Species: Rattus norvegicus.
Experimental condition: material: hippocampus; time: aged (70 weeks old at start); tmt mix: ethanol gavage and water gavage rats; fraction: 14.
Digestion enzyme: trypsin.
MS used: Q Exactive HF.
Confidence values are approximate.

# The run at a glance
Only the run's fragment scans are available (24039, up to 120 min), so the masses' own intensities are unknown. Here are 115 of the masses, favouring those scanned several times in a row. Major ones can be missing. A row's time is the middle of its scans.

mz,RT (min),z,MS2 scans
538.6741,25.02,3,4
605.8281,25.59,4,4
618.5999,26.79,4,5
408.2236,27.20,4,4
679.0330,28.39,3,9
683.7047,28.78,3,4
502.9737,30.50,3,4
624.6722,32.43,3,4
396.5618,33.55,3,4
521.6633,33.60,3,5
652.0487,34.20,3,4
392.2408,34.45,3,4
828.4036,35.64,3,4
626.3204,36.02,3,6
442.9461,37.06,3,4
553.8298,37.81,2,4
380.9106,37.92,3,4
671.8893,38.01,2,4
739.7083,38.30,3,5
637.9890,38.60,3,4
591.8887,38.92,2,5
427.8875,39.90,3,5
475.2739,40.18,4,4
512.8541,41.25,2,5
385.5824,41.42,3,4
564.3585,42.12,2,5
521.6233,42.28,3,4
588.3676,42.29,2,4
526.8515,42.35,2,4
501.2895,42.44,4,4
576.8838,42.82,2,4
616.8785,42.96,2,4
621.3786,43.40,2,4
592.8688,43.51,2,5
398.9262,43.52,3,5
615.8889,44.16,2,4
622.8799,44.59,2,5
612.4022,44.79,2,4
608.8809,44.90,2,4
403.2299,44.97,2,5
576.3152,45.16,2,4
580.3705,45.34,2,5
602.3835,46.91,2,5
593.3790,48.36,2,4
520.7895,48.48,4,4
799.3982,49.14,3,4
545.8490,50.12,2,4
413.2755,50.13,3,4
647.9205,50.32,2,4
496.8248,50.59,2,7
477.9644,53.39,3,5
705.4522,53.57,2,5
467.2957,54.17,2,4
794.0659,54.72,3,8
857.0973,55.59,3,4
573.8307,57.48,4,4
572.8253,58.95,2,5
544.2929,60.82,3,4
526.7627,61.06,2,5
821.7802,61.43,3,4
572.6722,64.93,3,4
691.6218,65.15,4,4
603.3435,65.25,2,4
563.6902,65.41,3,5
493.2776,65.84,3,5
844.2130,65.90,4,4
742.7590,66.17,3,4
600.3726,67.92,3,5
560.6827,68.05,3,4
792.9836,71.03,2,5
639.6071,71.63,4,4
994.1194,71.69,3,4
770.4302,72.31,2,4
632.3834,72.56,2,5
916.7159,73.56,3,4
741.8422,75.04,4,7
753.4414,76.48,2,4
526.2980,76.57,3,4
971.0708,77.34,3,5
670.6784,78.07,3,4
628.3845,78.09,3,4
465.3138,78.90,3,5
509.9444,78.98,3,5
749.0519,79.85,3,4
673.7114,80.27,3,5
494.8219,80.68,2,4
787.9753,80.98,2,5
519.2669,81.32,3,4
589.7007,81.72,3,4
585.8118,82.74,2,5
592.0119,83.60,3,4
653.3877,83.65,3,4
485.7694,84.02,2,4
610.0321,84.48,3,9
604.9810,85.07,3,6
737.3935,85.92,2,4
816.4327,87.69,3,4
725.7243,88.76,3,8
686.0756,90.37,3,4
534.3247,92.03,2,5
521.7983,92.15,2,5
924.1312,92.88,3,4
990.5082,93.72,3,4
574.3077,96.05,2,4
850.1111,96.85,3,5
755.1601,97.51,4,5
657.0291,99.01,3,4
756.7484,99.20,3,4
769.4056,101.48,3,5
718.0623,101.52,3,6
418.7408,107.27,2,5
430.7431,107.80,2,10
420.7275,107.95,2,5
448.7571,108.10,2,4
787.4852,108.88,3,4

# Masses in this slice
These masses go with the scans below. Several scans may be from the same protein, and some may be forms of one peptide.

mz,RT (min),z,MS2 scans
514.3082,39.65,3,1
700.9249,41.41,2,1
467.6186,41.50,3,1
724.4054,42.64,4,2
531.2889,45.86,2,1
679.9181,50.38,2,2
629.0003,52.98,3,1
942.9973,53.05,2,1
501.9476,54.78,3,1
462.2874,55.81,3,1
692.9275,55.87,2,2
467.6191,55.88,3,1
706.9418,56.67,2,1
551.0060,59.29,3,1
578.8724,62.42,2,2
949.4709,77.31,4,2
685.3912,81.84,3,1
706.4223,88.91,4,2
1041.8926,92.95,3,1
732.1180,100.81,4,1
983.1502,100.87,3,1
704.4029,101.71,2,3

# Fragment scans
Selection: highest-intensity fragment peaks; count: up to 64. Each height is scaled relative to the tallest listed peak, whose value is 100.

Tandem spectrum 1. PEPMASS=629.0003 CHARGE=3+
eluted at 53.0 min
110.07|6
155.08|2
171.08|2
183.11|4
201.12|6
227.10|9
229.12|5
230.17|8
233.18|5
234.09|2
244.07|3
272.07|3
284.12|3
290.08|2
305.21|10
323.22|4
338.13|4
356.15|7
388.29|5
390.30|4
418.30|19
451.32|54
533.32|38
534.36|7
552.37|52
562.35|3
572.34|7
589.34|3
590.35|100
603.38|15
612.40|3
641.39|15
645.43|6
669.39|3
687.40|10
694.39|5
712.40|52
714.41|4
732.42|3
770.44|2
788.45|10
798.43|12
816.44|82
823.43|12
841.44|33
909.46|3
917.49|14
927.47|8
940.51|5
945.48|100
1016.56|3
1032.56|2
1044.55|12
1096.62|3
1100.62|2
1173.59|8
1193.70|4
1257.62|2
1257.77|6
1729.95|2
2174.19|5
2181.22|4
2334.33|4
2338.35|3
Ion assignments: int. GP (155.08); int. EV-CO (201.12); int. PE (227.10); int. EV (229.12); int. EC(+57.02)-H2O (272.07); int. GPE (284.12); int. EC(+57.02) (290.08); intact tag (305.21); int. PEE-H2O (338.13); int. PEE (356.15); a1 (390.30); b1 (418.30); y1 (451.32); b2 (533.32); y2-H2O (534.36); y2 (552.37); a3 (562.35); b3-H2O (572.34); b3 (590.35); b4-H2O (669.39); b4 (687.40); y3-H2O (694.39); y3 (712.40); a5 (788.45); b5-H2O (798.43); b5 (816.44); y4-H2O (823.43); y4 (841.44); a6 (917.49); b6-H2O (927.47); y5 (940.51); b6 (945.48); a7 (1016.56); b7 (1044.55); b8 (1173.59)
Interpretation: (+304.21)-LDGPEEVEC(+57.02)TK(+304.21)
Match confidence: 0.99
Could also be: none
Protein: Beta-2-glycoprotein 1 (Apoh, A6HK92)

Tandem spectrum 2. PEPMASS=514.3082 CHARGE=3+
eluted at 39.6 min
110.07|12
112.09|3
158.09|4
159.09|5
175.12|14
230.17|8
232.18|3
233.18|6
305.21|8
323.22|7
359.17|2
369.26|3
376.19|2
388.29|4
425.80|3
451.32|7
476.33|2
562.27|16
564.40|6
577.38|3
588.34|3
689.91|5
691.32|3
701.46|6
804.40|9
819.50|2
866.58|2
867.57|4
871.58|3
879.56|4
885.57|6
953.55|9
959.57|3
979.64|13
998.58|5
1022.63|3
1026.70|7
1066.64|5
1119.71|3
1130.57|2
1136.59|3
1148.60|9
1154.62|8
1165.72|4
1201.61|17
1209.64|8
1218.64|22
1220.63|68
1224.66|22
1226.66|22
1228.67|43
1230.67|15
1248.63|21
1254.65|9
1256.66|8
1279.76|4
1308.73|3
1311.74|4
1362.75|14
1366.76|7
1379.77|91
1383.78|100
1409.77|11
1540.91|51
Ion assignments: imm R-NH3 (112.09); y1-NH3 (158.09); imm W (159.09); y1 (175.12); intact tag (305.21); y3-NH3 (359.17); b1^2 (369.26); y3 (376.19); b2^2 (425.80); y4 (562.27); y5 (691.32); y6 (804.40); b3 (979.64); b4 (1165.72); b5 (1279.76); prec (1540.91)
Interpretation: (+304.21)-K(+304.21)IEWNSR
Match confidence: 0.90
Could also be: none
Protein: TLC domain containing 4 (Tlcd4, D4AAE5)

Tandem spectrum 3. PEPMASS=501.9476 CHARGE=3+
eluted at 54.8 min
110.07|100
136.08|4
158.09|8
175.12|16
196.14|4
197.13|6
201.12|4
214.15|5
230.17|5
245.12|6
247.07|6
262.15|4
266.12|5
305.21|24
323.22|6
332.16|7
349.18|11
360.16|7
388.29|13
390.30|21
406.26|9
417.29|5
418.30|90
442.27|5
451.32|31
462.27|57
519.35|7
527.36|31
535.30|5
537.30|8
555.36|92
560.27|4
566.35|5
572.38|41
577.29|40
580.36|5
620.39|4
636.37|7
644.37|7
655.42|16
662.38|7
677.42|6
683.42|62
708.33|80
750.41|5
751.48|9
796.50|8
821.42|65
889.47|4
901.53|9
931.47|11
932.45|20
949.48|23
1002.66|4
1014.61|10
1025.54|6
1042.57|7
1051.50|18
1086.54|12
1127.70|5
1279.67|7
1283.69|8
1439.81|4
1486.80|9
Ion assignments: imm H (110.07); y1-NH3 (158.09); y1 (175.12); int. LS (201.12); y2-NH3 (245.12); int. MD (247.07); y2 (262.15); int. HQ (266.12); intact tag (305.21); y3-NH3 (332.16); y3 (349.18); int. LMD (360.16); a1 (390.30); b1 (418.30); y4 (462.27); a2 (527.36); b2 (555.36); y5-NH3 (560.27); y5 (577.29); a3 (655.42); b3 (683.42); y6 (708.33); b4 (796.50); y7 (821.42); y8-H2O (931.47); y8-NH3 (932.45); y8 (949.48); b6-NH3 (1025.54); b6 (1042.57); y9 (1086.54)
Interpretation: (+304.21)-LHQLMDLSSR
Match confidence: 0.99
Could also be: none
Protein: Heat shock protein family A (Hsp70) member 12B (Hspa12b, A0A8I5Y935)

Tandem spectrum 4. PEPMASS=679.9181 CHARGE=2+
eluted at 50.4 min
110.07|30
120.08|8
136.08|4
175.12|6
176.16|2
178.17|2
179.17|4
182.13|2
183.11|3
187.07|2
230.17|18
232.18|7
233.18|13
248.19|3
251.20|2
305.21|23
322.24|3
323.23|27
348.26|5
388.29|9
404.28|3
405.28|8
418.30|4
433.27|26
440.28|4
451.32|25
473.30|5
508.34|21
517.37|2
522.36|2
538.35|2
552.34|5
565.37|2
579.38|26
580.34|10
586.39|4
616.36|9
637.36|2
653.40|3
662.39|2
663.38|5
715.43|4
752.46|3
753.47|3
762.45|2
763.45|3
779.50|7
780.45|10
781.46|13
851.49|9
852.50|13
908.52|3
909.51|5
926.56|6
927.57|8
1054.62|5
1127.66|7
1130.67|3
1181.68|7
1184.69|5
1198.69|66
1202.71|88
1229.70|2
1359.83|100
Ion assignments: imm F (120.08); intact tag (305.21); a1 (405.28); b1 (433.27); y1 (451.32); y2 (508.34); a2 (552.34); y3 (579.38); b2 (580.34); a3 (653.40); b3-H2O (663.38); a4 (752.46); b4-H2O (762.45); y5 (779.50); b4 (780.45); b5 (851.49); b6 (908.52); y6 (926.56)
Interpretation: (+304.21)-QFTVAGK(+304.21)
Match confidence: 0.95
Could also be: none
Protein: Trafficking protein particle complex subunit 14 (Trappc14, A0A0G2KAX2)

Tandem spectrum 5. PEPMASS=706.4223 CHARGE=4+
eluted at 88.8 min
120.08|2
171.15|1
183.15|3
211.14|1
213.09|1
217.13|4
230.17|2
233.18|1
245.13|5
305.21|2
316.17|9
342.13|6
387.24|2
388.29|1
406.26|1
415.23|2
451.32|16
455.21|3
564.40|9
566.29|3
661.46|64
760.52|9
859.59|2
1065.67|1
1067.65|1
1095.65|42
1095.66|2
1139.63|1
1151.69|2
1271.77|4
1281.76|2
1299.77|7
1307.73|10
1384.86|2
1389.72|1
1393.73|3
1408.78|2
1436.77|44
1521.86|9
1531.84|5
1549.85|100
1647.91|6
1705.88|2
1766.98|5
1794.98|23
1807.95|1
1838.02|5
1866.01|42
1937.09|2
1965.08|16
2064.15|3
Ion assignments: imm F (120.08); int. LP-CO (183.15); int. LP (211.14); int. PD (213.09); int. PF-CO (217.13); int. PF (245.13); intact tag (305.21); int. PFA (316.17); int. PDE (342.13); b1 (406.26); int. PFAV (415.23); y1 (451.32); int. PDEL (455.21); y2 (564.40); b2 (566.29); y3 (661.46); y4 (760.52); y5 (859.59); a4 (1067.65); b4 (1095.65); b6 (1307.73); a7 (1408.78); b7 (1436.77); a8 (1521.86); b8-H2O (1531.84); b8 (1549.85)
Interpretation: (+304.21)-TC(+57.02)PK(+304.21)PDELPFAVVVPLK(+304.21)
Match confidence: 0.99
Could also be: none
Protein: Beta-2-glycoprotein 1 (Apoh, A6HK92)

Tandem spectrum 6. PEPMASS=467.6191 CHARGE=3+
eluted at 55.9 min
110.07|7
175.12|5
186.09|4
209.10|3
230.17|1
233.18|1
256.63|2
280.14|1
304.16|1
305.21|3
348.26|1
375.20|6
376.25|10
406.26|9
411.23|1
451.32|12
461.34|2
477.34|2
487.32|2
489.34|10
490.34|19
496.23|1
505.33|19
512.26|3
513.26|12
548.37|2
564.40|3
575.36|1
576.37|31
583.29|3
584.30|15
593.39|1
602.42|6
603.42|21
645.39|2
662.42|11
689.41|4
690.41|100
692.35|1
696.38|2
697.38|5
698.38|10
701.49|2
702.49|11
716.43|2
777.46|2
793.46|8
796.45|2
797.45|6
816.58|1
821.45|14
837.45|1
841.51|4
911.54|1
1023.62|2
Ion assignments: int. AN (186.09); intact tag (305.21); b1 (406.26); y1 (451.32); a2 (477.34); b2-H2O (487.32); b2 (505.33); a3 (548.37); y2 (564.40); b3 (576.37); a4 (662.42); b4 (690.41); b5 (837.45)
Interpretation: (+304.21)-TVANM(+15.99)IK(+304.21)
Match confidence: 0.99
Could also be: none
Protein: S-phase kinase-associated protein 1 (Skp1, Q6PEC4)
Likely co-fragmented peptide: (+304.21)-ALIVLAHAER [z=3] - y1 (175.12); y2 (304.16); y3 (375.20); b2 (489.34); y4 (512.26); y5 (583.29); b3 (602.42); y6 (696.38); b4 (701.49)

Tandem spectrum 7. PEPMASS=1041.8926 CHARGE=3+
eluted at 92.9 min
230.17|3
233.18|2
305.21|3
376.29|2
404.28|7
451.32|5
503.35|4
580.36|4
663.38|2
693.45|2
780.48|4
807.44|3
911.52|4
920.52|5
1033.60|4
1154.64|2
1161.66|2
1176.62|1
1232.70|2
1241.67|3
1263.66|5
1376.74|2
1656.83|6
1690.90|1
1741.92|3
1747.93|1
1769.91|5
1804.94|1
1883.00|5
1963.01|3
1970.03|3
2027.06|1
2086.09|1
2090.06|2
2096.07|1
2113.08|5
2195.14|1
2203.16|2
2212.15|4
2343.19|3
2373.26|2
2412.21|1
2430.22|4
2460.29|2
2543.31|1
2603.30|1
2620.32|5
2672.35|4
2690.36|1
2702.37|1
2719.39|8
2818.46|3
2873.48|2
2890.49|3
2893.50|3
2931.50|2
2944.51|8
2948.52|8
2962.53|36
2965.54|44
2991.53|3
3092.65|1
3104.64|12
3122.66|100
Ion assignments: no ion series assigned
Interpretation: not identified

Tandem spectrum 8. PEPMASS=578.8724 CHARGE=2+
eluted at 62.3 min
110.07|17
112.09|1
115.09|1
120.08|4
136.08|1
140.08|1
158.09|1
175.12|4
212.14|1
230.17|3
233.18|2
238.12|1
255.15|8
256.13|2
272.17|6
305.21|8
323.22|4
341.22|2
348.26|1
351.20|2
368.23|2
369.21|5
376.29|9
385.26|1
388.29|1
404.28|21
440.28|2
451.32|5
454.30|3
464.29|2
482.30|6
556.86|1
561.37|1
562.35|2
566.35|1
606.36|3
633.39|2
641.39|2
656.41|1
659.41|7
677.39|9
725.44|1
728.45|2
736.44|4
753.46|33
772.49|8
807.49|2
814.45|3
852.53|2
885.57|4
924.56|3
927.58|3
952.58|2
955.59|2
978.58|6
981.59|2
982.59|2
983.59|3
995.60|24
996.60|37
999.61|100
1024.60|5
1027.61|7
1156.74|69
Ion assignments: imm R-NH3 (112.09); y1-NH3 (158.09); y1 (175.12); int. PGT-H2O (238.12); y2-NH3 (255.15); int. PGT (256.13); y2 (272.17); intact tag (305.21); y3-NH3 (368.23); int. PGTL (369.21); a1 (376.29); y3 (385.26); b1 (404.28); int. PGTLL (482.30); b4-H2O (641.39); y6 (656.41); b4 (659.41); y7-NH3 (736.44); y7 (753.46); b5 (772.49); b6 (885.57); prec (1156.74)
Interpretation: (+304.21)-VPGTLLPR
Match confidence: 0.99
Could also be: none
Protein: Axin interactor, dorsalization-associated protein (Aida, B1WBV1)

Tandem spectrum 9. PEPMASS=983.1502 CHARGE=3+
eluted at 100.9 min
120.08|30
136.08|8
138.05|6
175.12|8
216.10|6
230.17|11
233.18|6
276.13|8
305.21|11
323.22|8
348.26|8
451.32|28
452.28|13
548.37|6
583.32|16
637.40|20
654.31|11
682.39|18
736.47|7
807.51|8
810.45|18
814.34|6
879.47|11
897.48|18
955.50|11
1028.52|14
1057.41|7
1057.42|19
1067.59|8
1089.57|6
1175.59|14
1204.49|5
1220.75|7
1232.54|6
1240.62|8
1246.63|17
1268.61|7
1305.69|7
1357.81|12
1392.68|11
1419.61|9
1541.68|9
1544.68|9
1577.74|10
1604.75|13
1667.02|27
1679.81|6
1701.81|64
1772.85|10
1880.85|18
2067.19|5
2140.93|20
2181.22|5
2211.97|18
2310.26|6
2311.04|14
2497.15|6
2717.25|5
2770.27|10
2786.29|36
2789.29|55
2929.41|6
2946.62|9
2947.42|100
Ion assignments: imm F (120.08); int. QS (216.10); intact tag (305.21); y1 (451.32); b1 (452.28); b2 (583.32); y2 (637.40); b3 (682.39); y3 (736.47); y4 (807.51); b4 (810.45); b5-H2O (879.47); b5 (897.48); b6 (1028.52); y6 (1067.59); b7 (1175.59); b8 (1246.63); y9 (1392.68); y11 (1604.75); y12 (1701.81); y13 (1772.85); b14 (1880.85); b16 (2140.93); b17 (2211.97); b18 (2311.04); prec (2947.42)
Interpretation: (+304.21)-FMVQSMFAPPDTSDMEAVWK(+304.21), carrying a sodium ion in place of a proton (+21.982 Da) at an undetermined site
Match confidence: 0.90
Could also be: none
Protein: Vesicle-associated membrane protein-associated protein B (Vapb, Q9Z269)

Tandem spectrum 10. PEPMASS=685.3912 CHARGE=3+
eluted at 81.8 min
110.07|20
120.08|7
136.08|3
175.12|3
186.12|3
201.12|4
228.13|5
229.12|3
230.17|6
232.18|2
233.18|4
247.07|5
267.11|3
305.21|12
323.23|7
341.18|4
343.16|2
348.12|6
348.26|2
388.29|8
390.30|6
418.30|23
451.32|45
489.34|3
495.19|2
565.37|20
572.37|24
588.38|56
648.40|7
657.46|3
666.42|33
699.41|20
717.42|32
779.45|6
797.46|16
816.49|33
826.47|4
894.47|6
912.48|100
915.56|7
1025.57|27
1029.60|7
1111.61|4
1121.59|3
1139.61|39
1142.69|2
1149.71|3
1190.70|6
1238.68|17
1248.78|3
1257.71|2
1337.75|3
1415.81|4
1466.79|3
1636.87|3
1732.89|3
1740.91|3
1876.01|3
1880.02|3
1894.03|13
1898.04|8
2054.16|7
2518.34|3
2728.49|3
Ion assignments: imm H (110.07); imm F (120.08); int. DL-CO (201.12); int. LN (228.13); int. DL (229.12); int. MD (247.07); int. EH (267.11); intact tag (305.21); int. DLN (343.16); int. TMD (348.12); a1 (390.30); b1 (418.30); y1 (451.32); int. FTMD (495.19); b2 (565.37); y2 (588.38); b3-H2O (648.40); b3 (666.42); y3-H2O (699.41); y3 (717.42); b4-H2O (779.45); b4 (797.46); y4 (816.49); b5-H2O (894.47); b5 (912.48); y5 (915.56); b6 (1025.57); y6 (1029.60); a7 (1111.61); b7-H2O (1121.59); b7 (1139.61); y7 (1142.69); b8 (1238.68); y8 (1257.71); b9 (1337.75); b10 (1466.79); y11 (1636.87); prec (2054.16)
Interpretation: (+304.21)-LFTMDLNVVEHK(+304.21)
Match confidence: 0.99
Could also be: none
Protein: Transformation/transcription domain-associated protein (Trrap, A0ABK0M266)

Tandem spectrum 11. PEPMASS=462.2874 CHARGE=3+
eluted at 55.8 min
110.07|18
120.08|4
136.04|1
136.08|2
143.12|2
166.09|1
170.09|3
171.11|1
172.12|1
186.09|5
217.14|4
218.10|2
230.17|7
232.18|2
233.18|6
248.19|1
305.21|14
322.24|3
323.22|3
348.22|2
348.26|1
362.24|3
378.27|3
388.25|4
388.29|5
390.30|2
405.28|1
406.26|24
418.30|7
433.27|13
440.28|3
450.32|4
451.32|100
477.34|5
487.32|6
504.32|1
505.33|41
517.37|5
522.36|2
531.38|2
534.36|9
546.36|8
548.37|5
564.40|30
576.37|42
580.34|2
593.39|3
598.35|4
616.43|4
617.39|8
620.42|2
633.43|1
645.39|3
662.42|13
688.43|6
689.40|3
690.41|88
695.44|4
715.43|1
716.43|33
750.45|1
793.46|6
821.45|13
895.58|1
Against scan 6, this peptide measures about 16.00 Da lighter. Shared peaks include that scan's b1, b2, b3, b4, y1 and y2. Moved by the same mass: that scan's b5 to 821.45.
Ion assignments: int. VA-CO (143.12); int. VA (171.11); int. AN (186.09); intact tag (305.21); a1 (378.27); b1 (406.26); y1 (451.32); a2 (477.34); b2-H2O (487.32); b2 (505.33); a3 (548.37); y2 (564.40); b3 (576.37); a4 (662.42); b4 (690.41); y3 (695.44); a5 (793.46); b5 (821.45)
Interpretation: (+304.21)-TVANMIK(+304.21)
Match confidence: 0.99
Could also be: none
Protein: S-phase kinase-associated protein 1 (Skp1, Q6PEC4)

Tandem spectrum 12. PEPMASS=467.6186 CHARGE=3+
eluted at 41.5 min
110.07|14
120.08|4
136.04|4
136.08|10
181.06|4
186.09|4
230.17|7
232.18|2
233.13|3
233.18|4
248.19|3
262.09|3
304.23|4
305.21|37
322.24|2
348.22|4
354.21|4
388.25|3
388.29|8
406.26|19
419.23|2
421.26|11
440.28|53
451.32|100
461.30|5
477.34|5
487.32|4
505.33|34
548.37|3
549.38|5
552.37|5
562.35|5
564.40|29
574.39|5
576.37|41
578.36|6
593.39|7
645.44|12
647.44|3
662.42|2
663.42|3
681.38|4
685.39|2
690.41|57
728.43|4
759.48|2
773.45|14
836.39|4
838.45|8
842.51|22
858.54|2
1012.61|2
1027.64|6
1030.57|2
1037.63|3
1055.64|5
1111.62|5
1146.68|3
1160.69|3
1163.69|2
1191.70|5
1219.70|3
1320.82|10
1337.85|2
The same precursor as scan 6, but 14 min earlier. Shared peaks include that scan's b1, b2, b3, b4, y1 and y2.
Ion assignments: int. AN (186.09); int. NM(+15.99) (262.09); intact tag (305.21); b1 (406.26); y1 (451.32); a2 (477.34); b2-H2O (487.32); b2 (505.33); a3 (548.37); y2 (564.40); b3 (576.37); y3-CH4SO (647.44); a4 (662.42); b4 (690.41); b5-CH4SO (773.45)
Interpretation: (+304.21)-TVANM(+15.99)IK(+304.21)
Match confidence: 0.99
Could also be: none
Protein: S-phase kinase-associated protein 1 (Skp1, Q6PEC4)

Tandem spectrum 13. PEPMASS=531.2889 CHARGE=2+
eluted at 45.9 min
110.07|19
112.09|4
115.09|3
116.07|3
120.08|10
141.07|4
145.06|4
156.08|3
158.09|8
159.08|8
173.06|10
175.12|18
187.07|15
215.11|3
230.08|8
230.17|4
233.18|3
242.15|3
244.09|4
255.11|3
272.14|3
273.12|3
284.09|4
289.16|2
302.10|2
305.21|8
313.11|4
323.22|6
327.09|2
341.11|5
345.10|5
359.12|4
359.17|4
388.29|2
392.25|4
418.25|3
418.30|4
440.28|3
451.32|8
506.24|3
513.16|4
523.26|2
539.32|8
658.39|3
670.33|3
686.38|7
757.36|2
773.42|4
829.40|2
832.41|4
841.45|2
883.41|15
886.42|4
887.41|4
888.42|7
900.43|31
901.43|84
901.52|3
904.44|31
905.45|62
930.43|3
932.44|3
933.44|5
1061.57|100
Ion assignments: imm R-NH3 (112.09); imm F (120.08); y1-NH3 (158.09); y1 (175.12); y2-NH3 (215.11); y3-NH3 (272.14); y3 (289.16); intact tag (305.21); y4-NH3 (359.17); b1 (392.25); y5-NH3 (506.24); y5 (523.26); b2 (539.32); a3 (658.39); y6 (670.33); b3 (686.38); b4 (773.42); prec (1061.57)
Interpretation: (+304.21)-SFFSGGR
Match confidence: 0.90
Could also be: none
Protein: Plexin-B1 (Plxnb1, D3ZDX5)

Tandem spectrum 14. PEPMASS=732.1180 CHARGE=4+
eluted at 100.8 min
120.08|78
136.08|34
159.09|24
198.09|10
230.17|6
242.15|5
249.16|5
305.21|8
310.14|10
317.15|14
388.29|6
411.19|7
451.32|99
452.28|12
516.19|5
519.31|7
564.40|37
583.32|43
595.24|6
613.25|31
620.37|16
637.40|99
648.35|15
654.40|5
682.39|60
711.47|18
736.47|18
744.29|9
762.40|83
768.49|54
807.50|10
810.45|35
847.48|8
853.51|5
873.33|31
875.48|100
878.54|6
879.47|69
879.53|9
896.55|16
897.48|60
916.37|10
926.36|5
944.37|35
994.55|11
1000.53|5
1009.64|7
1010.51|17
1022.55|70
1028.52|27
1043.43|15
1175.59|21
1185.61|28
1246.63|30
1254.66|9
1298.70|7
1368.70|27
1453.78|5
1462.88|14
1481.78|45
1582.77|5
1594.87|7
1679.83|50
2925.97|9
Relative to scan 9, the neutral mass is about 21.99 Da lighter. Shared peaks include that scan's b5, b6, b7, b8, y1, y2, y3 and y4. Moved by the same mass: scan 9's y11 to 1582.77, y12 to 1679.83.
Ion assignments: imm F (120.08); imm W (159.09); intact tag (305.21); int. PPD (310.14); int. PPDT (411.19); y1 (451.32); b1 (452.28); int. PDTSD (516.19); b2 (583.32); int. PPDTSD (613.25); y2-NH3 (620.37); y2 (637.40); a3 (654.40); b3 (682.39); y3 (736.47); y4 (807.50); b4 (810.45); b5-H2O (879.47); b5 (897.48); a6 (1000.53); b6-H2O (1010.51); b6 (1028.52); b7 (1175.59); b8 (1246.63); y11 (1582.77); y12 (1679.83)
Interpretation: (+304.21)-FMVQSMFAPPDTSDMEAVWK(+304.21)
Match confidence: 0.99
Could also be: none
Protein: Vesicle-associated membrane protein-associated protein B (Vapb, Q9Z269)

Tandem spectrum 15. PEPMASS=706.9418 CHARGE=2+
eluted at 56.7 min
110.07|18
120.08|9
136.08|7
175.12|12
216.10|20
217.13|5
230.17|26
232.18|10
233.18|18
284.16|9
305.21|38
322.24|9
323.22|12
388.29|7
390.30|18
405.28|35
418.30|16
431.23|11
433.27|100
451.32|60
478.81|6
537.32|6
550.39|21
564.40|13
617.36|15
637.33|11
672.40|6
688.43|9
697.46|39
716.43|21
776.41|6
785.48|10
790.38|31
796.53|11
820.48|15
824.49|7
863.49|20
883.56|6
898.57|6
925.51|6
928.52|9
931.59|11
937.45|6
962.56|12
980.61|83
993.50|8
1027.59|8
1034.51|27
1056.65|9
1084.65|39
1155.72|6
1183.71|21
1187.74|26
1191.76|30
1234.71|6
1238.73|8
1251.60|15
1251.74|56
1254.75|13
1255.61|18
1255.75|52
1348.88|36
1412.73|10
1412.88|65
Ion assignments: imm F (120.08); int. PSV (284.16); intact tag (305.21); a1 (405.28); int. PSVF (431.23); b1 (433.27); y1 (451.32); y2 (550.39); b3 (617.36); a4 (688.43); y3 (697.46); b4 (716.43); y4 (796.53); b5 (863.49); y5 (883.56); b6 (962.56); y6 (980.61); prec (1412.88)
Interpretation: (+304.21)-QPSVFVK(+304.21)
Match confidence: 0.99
Could also be: none
Protein: Glutamate receptor ionotropic, kainate 4 (Grik4, Q01812) (or a close relative)

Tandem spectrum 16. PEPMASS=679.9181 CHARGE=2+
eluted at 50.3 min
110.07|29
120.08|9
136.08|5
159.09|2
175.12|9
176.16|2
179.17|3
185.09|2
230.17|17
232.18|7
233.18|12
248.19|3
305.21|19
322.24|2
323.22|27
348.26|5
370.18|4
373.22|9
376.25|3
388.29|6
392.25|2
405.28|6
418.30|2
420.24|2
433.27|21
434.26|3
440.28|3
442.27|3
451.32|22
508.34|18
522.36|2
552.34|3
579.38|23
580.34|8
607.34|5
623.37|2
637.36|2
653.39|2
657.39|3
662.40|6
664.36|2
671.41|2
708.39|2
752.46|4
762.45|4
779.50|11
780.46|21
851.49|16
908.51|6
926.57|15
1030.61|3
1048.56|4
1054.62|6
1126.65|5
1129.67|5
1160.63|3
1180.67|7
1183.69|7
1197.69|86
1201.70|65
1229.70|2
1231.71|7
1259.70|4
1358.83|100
The same precursor as scan 4 and at about the same time. Shared peaks include that scan's b4, b5, b6, y1, y2, y3, y5 and y6.
Ion assignments: imm F (120.08); intact tag (305.21); a1 (405.28); b1 (433.27); y1 (451.32); y2 (508.34); a2 (552.34); y3 (579.38); b2 (580.34); a3 (653.39); b3-NH3 (664.36); prec-NH3^2 (671.41); a4 (752.46); b4-H2O (762.45); y5 (779.50); b4 (780.46); b5 (851.49); b6 (908.51); y6 (926.57); prec (1358.83)
Interpretation: (+304.21)-QFTVAGK(+304.21)
Match confidence: 0.98
Could also be: none
Protein: Trafficking protein particle complex subunit 14 (Trappc14, A0A0G2KAX2)

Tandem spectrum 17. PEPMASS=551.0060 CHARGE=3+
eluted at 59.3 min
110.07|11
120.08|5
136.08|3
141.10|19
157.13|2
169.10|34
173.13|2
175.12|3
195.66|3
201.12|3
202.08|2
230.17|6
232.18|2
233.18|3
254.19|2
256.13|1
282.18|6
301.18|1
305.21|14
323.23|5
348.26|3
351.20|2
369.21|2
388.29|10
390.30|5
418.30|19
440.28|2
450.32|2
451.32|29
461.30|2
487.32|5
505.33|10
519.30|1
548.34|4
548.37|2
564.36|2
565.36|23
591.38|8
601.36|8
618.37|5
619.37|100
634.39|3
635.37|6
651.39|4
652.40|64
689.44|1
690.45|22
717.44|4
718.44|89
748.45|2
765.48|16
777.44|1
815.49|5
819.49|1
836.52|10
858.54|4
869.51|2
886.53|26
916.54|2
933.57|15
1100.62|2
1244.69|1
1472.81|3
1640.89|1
Ion assignments: int. PA-CO (141.10); int. PA (169.10); int. IS-CO (173.13); int. IS (201.12); int. SN (202.08); int. PAI (282.18); intact tag (305.21); int. PAIS (369.21); a1 (390.30); b1 (418.30); y1 (451.32); b2-H2O (487.32); b2 (505.33); y2-NH3 (548.34); y2 (565.36); a3 (591.38); b3-H2O (601.36); b3 (619.37); y3-H2O (634.39); y3-NH3 (635.37); y3 (652.40); a4 (690.45); b4 (718.44); y4-NH3 (748.45); y4 (765.48); b5 (815.49); y5-NH3 (819.49); y5 (836.52); a6 (858.54); b6-NH3 (869.51); b6 (886.53); y6-NH3 (916.54); y6 (933.57)
Interpretation: (+304.21)-ISNVPAISNK(+304.21)
Match confidence: 0.99
Could also be: none
Protein: Prolargin (Prelp, Q9EQP5)

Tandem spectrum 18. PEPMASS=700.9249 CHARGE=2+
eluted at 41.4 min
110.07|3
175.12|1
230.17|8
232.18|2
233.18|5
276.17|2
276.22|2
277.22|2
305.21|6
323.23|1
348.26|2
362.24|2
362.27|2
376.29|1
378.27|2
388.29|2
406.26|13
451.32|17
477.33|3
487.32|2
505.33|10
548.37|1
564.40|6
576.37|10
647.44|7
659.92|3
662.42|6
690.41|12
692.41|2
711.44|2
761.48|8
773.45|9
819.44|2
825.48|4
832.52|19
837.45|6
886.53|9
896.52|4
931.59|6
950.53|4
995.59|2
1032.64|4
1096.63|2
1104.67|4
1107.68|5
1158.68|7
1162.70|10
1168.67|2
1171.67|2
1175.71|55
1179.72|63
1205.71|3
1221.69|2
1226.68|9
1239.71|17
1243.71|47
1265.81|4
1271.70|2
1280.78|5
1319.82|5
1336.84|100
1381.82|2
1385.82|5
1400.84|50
The same neutral mass as scan 6, at another charge, but 14 min earlier. Recurring here: scan 6's b1, b2, b3, b4, b5, y1 and y2.
Ion assignments: intact tag (305.21); a1 (378.27); b1 (406.26); y1 (451.32); a2 (477.33); b2-H2O (487.32); b2 (505.33); a3 (548.37); y2 (564.40); b3 (576.37); y3-CH4SO (647.44); a4 (662.42); b4 (690.41); prec-NH3^2 (692.41); y3 (711.44); y4-CH4SO (761.48); b5-CH4SO (773.45); b5-H2O (819.44); y4 (825.48); y5-CH4SO (832.52); b5 (837.45); b6-CH4SO (886.53); y5 (896.52); y6-CH4SO (931.59); b6 (950.53); y6 (995.59); prec (1400.84)
Interpretation: (+304.21)-TVANM(+15.99)IK(+304.21)
Match confidence: 0.99
Could also be: none
Protein: S-phase kinase-associated protein 1 (Skp1, Q6PEC4)

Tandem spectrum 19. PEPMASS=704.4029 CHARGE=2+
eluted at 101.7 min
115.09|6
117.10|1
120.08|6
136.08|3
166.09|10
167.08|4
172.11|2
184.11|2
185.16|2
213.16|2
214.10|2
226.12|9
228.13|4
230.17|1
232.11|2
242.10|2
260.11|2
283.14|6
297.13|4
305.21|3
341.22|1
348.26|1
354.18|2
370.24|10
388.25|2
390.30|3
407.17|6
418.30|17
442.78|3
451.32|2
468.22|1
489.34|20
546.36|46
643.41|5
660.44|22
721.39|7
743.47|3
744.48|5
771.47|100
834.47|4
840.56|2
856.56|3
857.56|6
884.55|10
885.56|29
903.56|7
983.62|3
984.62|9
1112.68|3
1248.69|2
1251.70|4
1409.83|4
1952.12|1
Ion assignments: imm F (120.08); y1 (166.09); int. LV-CO (185.16); int. LV (213.16); int. PQ (226.12); int. VQ (228.13); int. QM-CO (232.11); int. QM (260.11); int. GPQ (283.14); y2 (297.13); intact tag (305.21); int. QLV (341.22); int. AGPQ (354.18); a1 (390.30); y3-H2O (407.17); b1 (418.30); b2 (489.34); b3 (546.36); b4 (643.41); a5 (743.47); b5 (771.47); a6 (856.56); b6 (884.55); b7 (983.62)
Interpretation: (+304.21)-LAGPQLVQMF
Match confidence: 0.99
Could also be: none
Protein: 26S proteasome regulatory subunit 6A (Psmc3, Q63569)

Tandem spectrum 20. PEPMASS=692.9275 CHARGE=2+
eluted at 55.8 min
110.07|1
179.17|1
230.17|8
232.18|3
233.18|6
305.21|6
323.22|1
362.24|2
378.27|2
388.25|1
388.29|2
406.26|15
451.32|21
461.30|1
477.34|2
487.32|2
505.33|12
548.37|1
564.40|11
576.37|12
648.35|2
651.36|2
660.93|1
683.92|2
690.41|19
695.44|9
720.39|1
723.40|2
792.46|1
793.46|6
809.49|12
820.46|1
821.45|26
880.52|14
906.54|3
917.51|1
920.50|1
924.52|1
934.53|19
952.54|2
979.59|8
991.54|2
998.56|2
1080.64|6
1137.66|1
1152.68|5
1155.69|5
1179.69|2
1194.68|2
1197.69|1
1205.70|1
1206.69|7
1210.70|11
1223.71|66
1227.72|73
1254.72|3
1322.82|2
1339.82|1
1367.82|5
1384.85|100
Same neutral mass as scan 11, at another charge and at about the same time. Recurring here: that scan's b1, b2, b3, b4, b5, y1, y2 and y3.
Ion assignments: intact tag (305.21); a1 (378.27); b1 (406.26); y1 (451.32); a2 (477.34); b2-H2O (487.32); b2 (505.33); a3 (548.37); y2 (564.40); b3 (576.37); prec-H2O^2 (683.92); b4 (690.41); y3 (695.44); y4-NH3 (792.46); a5 (793.46); y4 (809.49); b5 (821.45); y5 (880.52); a6 (906.54); b6-NH3 (917.51); b6 (934.53); y6 (979.59); prec (1384.85)
Interpretation: (+304.21)-TVANMIK(+304.21)
Match confidence: 0.99
Could also be: none
Protein: S-phase kinase-associated protein 1 (Skp1, Q6PEC4)

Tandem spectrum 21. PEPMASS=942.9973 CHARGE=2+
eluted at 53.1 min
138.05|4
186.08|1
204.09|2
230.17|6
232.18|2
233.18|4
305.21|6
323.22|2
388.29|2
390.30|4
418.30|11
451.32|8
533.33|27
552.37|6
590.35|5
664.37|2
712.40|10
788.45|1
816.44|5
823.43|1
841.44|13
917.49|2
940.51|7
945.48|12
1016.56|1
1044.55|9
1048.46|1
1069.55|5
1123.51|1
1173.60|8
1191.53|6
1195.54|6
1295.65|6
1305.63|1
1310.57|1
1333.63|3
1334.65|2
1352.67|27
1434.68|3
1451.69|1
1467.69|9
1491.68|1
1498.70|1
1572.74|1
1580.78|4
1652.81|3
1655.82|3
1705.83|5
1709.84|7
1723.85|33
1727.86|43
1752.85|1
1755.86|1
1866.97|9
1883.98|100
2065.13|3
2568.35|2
The same neutral mass as scan 1, at another charge and at about the same time. Recurring here: scan 1's b6, b7, b8, y1, y2, y3, y4 and y5.
Ion assignments: intact tag (305.21); a1 (390.30); b1 (418.30); y1 (451.32); b2 (533.33); y2 (552.37); b3 (590.35); y3 (712.40); a5 (788.45); b5 (816.44); y4-H2O (823.43); y4 (841.44); a6 (917.49); y5 (940.51); b6 (945.48); a7 (1016.56); b7 (1044.55); y6 (1069.55); b8 (1173.60); y8 (1295.65); a9 (1305.63); b9 (1333.63); y9-H2O (1334.65); y9 (1352.67); b10 (1434.68); y10 (1467.69)
Interpretation: (+304.21)-LDGPEEVEC(+57.02)TK(+304.21)
Match confidence: 0.99
Could also be: none
Protein: Beta-2-glycoprotein 1 (Apoh, A6HK92)

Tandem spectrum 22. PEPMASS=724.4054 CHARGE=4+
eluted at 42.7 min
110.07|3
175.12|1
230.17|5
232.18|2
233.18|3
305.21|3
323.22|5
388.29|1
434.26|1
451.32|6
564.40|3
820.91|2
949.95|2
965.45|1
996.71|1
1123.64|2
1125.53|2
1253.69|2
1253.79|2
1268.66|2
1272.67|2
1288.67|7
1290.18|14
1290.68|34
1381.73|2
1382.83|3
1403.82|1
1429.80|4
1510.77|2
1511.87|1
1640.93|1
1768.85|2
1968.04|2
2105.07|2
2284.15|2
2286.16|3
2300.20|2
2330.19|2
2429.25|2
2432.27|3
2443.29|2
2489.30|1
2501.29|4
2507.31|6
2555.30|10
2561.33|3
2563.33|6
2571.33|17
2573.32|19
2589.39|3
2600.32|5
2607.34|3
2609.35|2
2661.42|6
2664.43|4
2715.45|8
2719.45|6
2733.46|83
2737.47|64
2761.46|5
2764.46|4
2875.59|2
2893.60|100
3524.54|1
Ion assignments: intact tag (305.21); b1 (434.26); y1 (451.32); y2 (564.40); b8^2 (820.91); b10^2 (949.95); y3 (996.71); b5 (1253.69)
Interpretation: (+304.21)-EEK(+304.21)EEEEEEEK(+304.21)LK(+304.21)
Match confidence: 0.90
Could also be: none
Protein: Non-muscle caldesmon (Cald1, Q62736)

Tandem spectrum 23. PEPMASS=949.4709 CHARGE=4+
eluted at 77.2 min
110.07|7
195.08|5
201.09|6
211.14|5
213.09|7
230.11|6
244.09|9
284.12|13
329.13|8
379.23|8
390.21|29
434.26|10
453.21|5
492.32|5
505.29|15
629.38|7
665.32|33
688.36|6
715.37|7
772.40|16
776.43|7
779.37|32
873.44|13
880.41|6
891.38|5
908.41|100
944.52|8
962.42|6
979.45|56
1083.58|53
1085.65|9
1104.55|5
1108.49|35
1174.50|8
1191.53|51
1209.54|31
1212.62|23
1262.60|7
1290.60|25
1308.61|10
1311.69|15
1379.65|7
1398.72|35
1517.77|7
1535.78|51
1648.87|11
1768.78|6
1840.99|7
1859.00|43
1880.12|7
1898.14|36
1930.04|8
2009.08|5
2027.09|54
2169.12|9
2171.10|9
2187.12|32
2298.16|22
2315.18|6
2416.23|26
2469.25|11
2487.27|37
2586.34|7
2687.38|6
Ion assignments: imm H (110.07); int. EA (201.09); int. PL (211.14); int. TQ (230.11); int. NE (244.09); int. C(+57.02)PA (329.13); int. PAPL (379.23); y4 (390.21); b1 (434.26); int. HSVE (453.21); int. PAPLI (492.32); b2 (505.29); int. PAPLIH (629.38); b3 (665.32); y7 (715.37); y8 (772.40); b4 (779.37); y9 (873.44); a5 (880.41); b5-NH3 (891.38); b5 (908.41); b6-NH3 (962.42); b6 (979.45); y11 (1083.58); b7 (1108.49); b8-H2O (1191.53); b8 (1209.54); y12 (1212.62); b9-H2O (1290.60); b9 (1308.61); y13 (1311.69); b10 (1379.65); y14 (1398.72); y15-H2O (1517.77); y15 (1535.78); y16 (1648.87); b13 (1768.78); y18-H2O (1840.99); y18 (1859.00); y19 (1930.04); y20-H2O (2009.08); y20 (2027.09); y21-H2O (2169.12); y21 (2187.12); y22-NH3 (2298.16); y22 (2315.18); y23 (2416.23); y24-H2O (2469.25); y24 (2487.27); y25 (2586.34); y26 (2687.38)
Interpretation: (+304.21)-EAC(+57.02)NEAETVATQC(+57.02)PAPLIHSVEPLTGPIDGGTR
Match confidence: 0.99
Could also be: none
Protein: Plexin-B1 (Plxnb1, D3ZDX5)

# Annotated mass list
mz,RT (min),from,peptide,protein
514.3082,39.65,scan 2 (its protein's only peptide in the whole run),(+304.21)-K(+304.21)IEWNSR,Tlcd4 (rests on one peptide)
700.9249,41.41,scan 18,(+304.21)-TVANM(+15.99)IK(+304.21),Skp1
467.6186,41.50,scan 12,(+304.21)-TVANM(+15.99)IK(+304.21),Skp1
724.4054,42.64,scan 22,(+304.21)-EEK(+304.21)EEEEEEEK(+304.21)LK(+304.21),Cald1
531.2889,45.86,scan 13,(+304.21)-SFFSGGR,Plxnb1
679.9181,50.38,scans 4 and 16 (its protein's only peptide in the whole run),(+304.21)-QFTVAGK(+304.21),Trappc14 (rests on one peptide)
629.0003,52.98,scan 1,(+304.21)-LDGPEEVEC(+57.02)TK(+304.21),Apoh
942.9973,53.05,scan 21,(+304.21)-LDGPEEVEC(+57.02)TK(+304.21),Apoh
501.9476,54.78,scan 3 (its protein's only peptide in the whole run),(+304.21)-LHQLMDLSSR,Hspa12b (rests on one peptide)
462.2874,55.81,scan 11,(+304.21)-TVANMIK(+304.21),Skp1
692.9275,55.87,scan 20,(+304.21)-TVANMIK(+304.21),Skp1
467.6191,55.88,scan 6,(+304.21)-TVANM(+15.99)IK(+304.21),Skp1
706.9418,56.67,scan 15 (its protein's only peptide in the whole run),(+304.21)-QPSVFVK(+304.21),Grik4 (or a close relative) (rests on one peptide)
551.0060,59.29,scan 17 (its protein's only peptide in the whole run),(+304.21)-ISNVPAISNK(+304.21),Prelp (rests on one peptide)
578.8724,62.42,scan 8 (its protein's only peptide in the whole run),(+304.21)-VPGTLLPR,Aida (rests on one peptide)
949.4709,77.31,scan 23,(+304.21)-EAC(+57.02)NEAETVATQC(+57.02)PAPLIHSVEPLTGPIDGGTR,Plxnb1
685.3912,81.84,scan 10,(+304.21)-LFTMDLNVVEHK(+304.21),Trrap
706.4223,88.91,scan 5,(+304.21)-TC(+57.02)PK(+304.21)PDELPFAVVVPLK(+304.21),Apoh
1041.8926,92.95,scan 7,unknown,-
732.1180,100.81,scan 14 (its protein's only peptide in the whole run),(+304.21)-FMVQSMFAPPDTSDMEAVWK(+304.21),Vapb (rests on one peptide)
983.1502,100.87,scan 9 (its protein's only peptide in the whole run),(+304.21)-FMVQSMFAPPDTSDMEAVWK(+304.21) with a sodium ion in place of a proton (+21.982 Da) (unlocalised),Vapb (rests on one peptide)
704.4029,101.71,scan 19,(+304.21)-LAGPQLVQMF,Psmc3

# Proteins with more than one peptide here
- Scans 1, 5 and 21: 2 peptides of Beta-2-glycoprotein 1 (Apoh, A6HK92). These scans cover residues 22-38 and 240-250 of its 345 residues.
- Scans 13 and 23: 2 peptides of Plexin-B1 (Plxnb1, D3ZDX5). These scans cover residues 1053-1085 and 1260-1266 of its 2121 residues.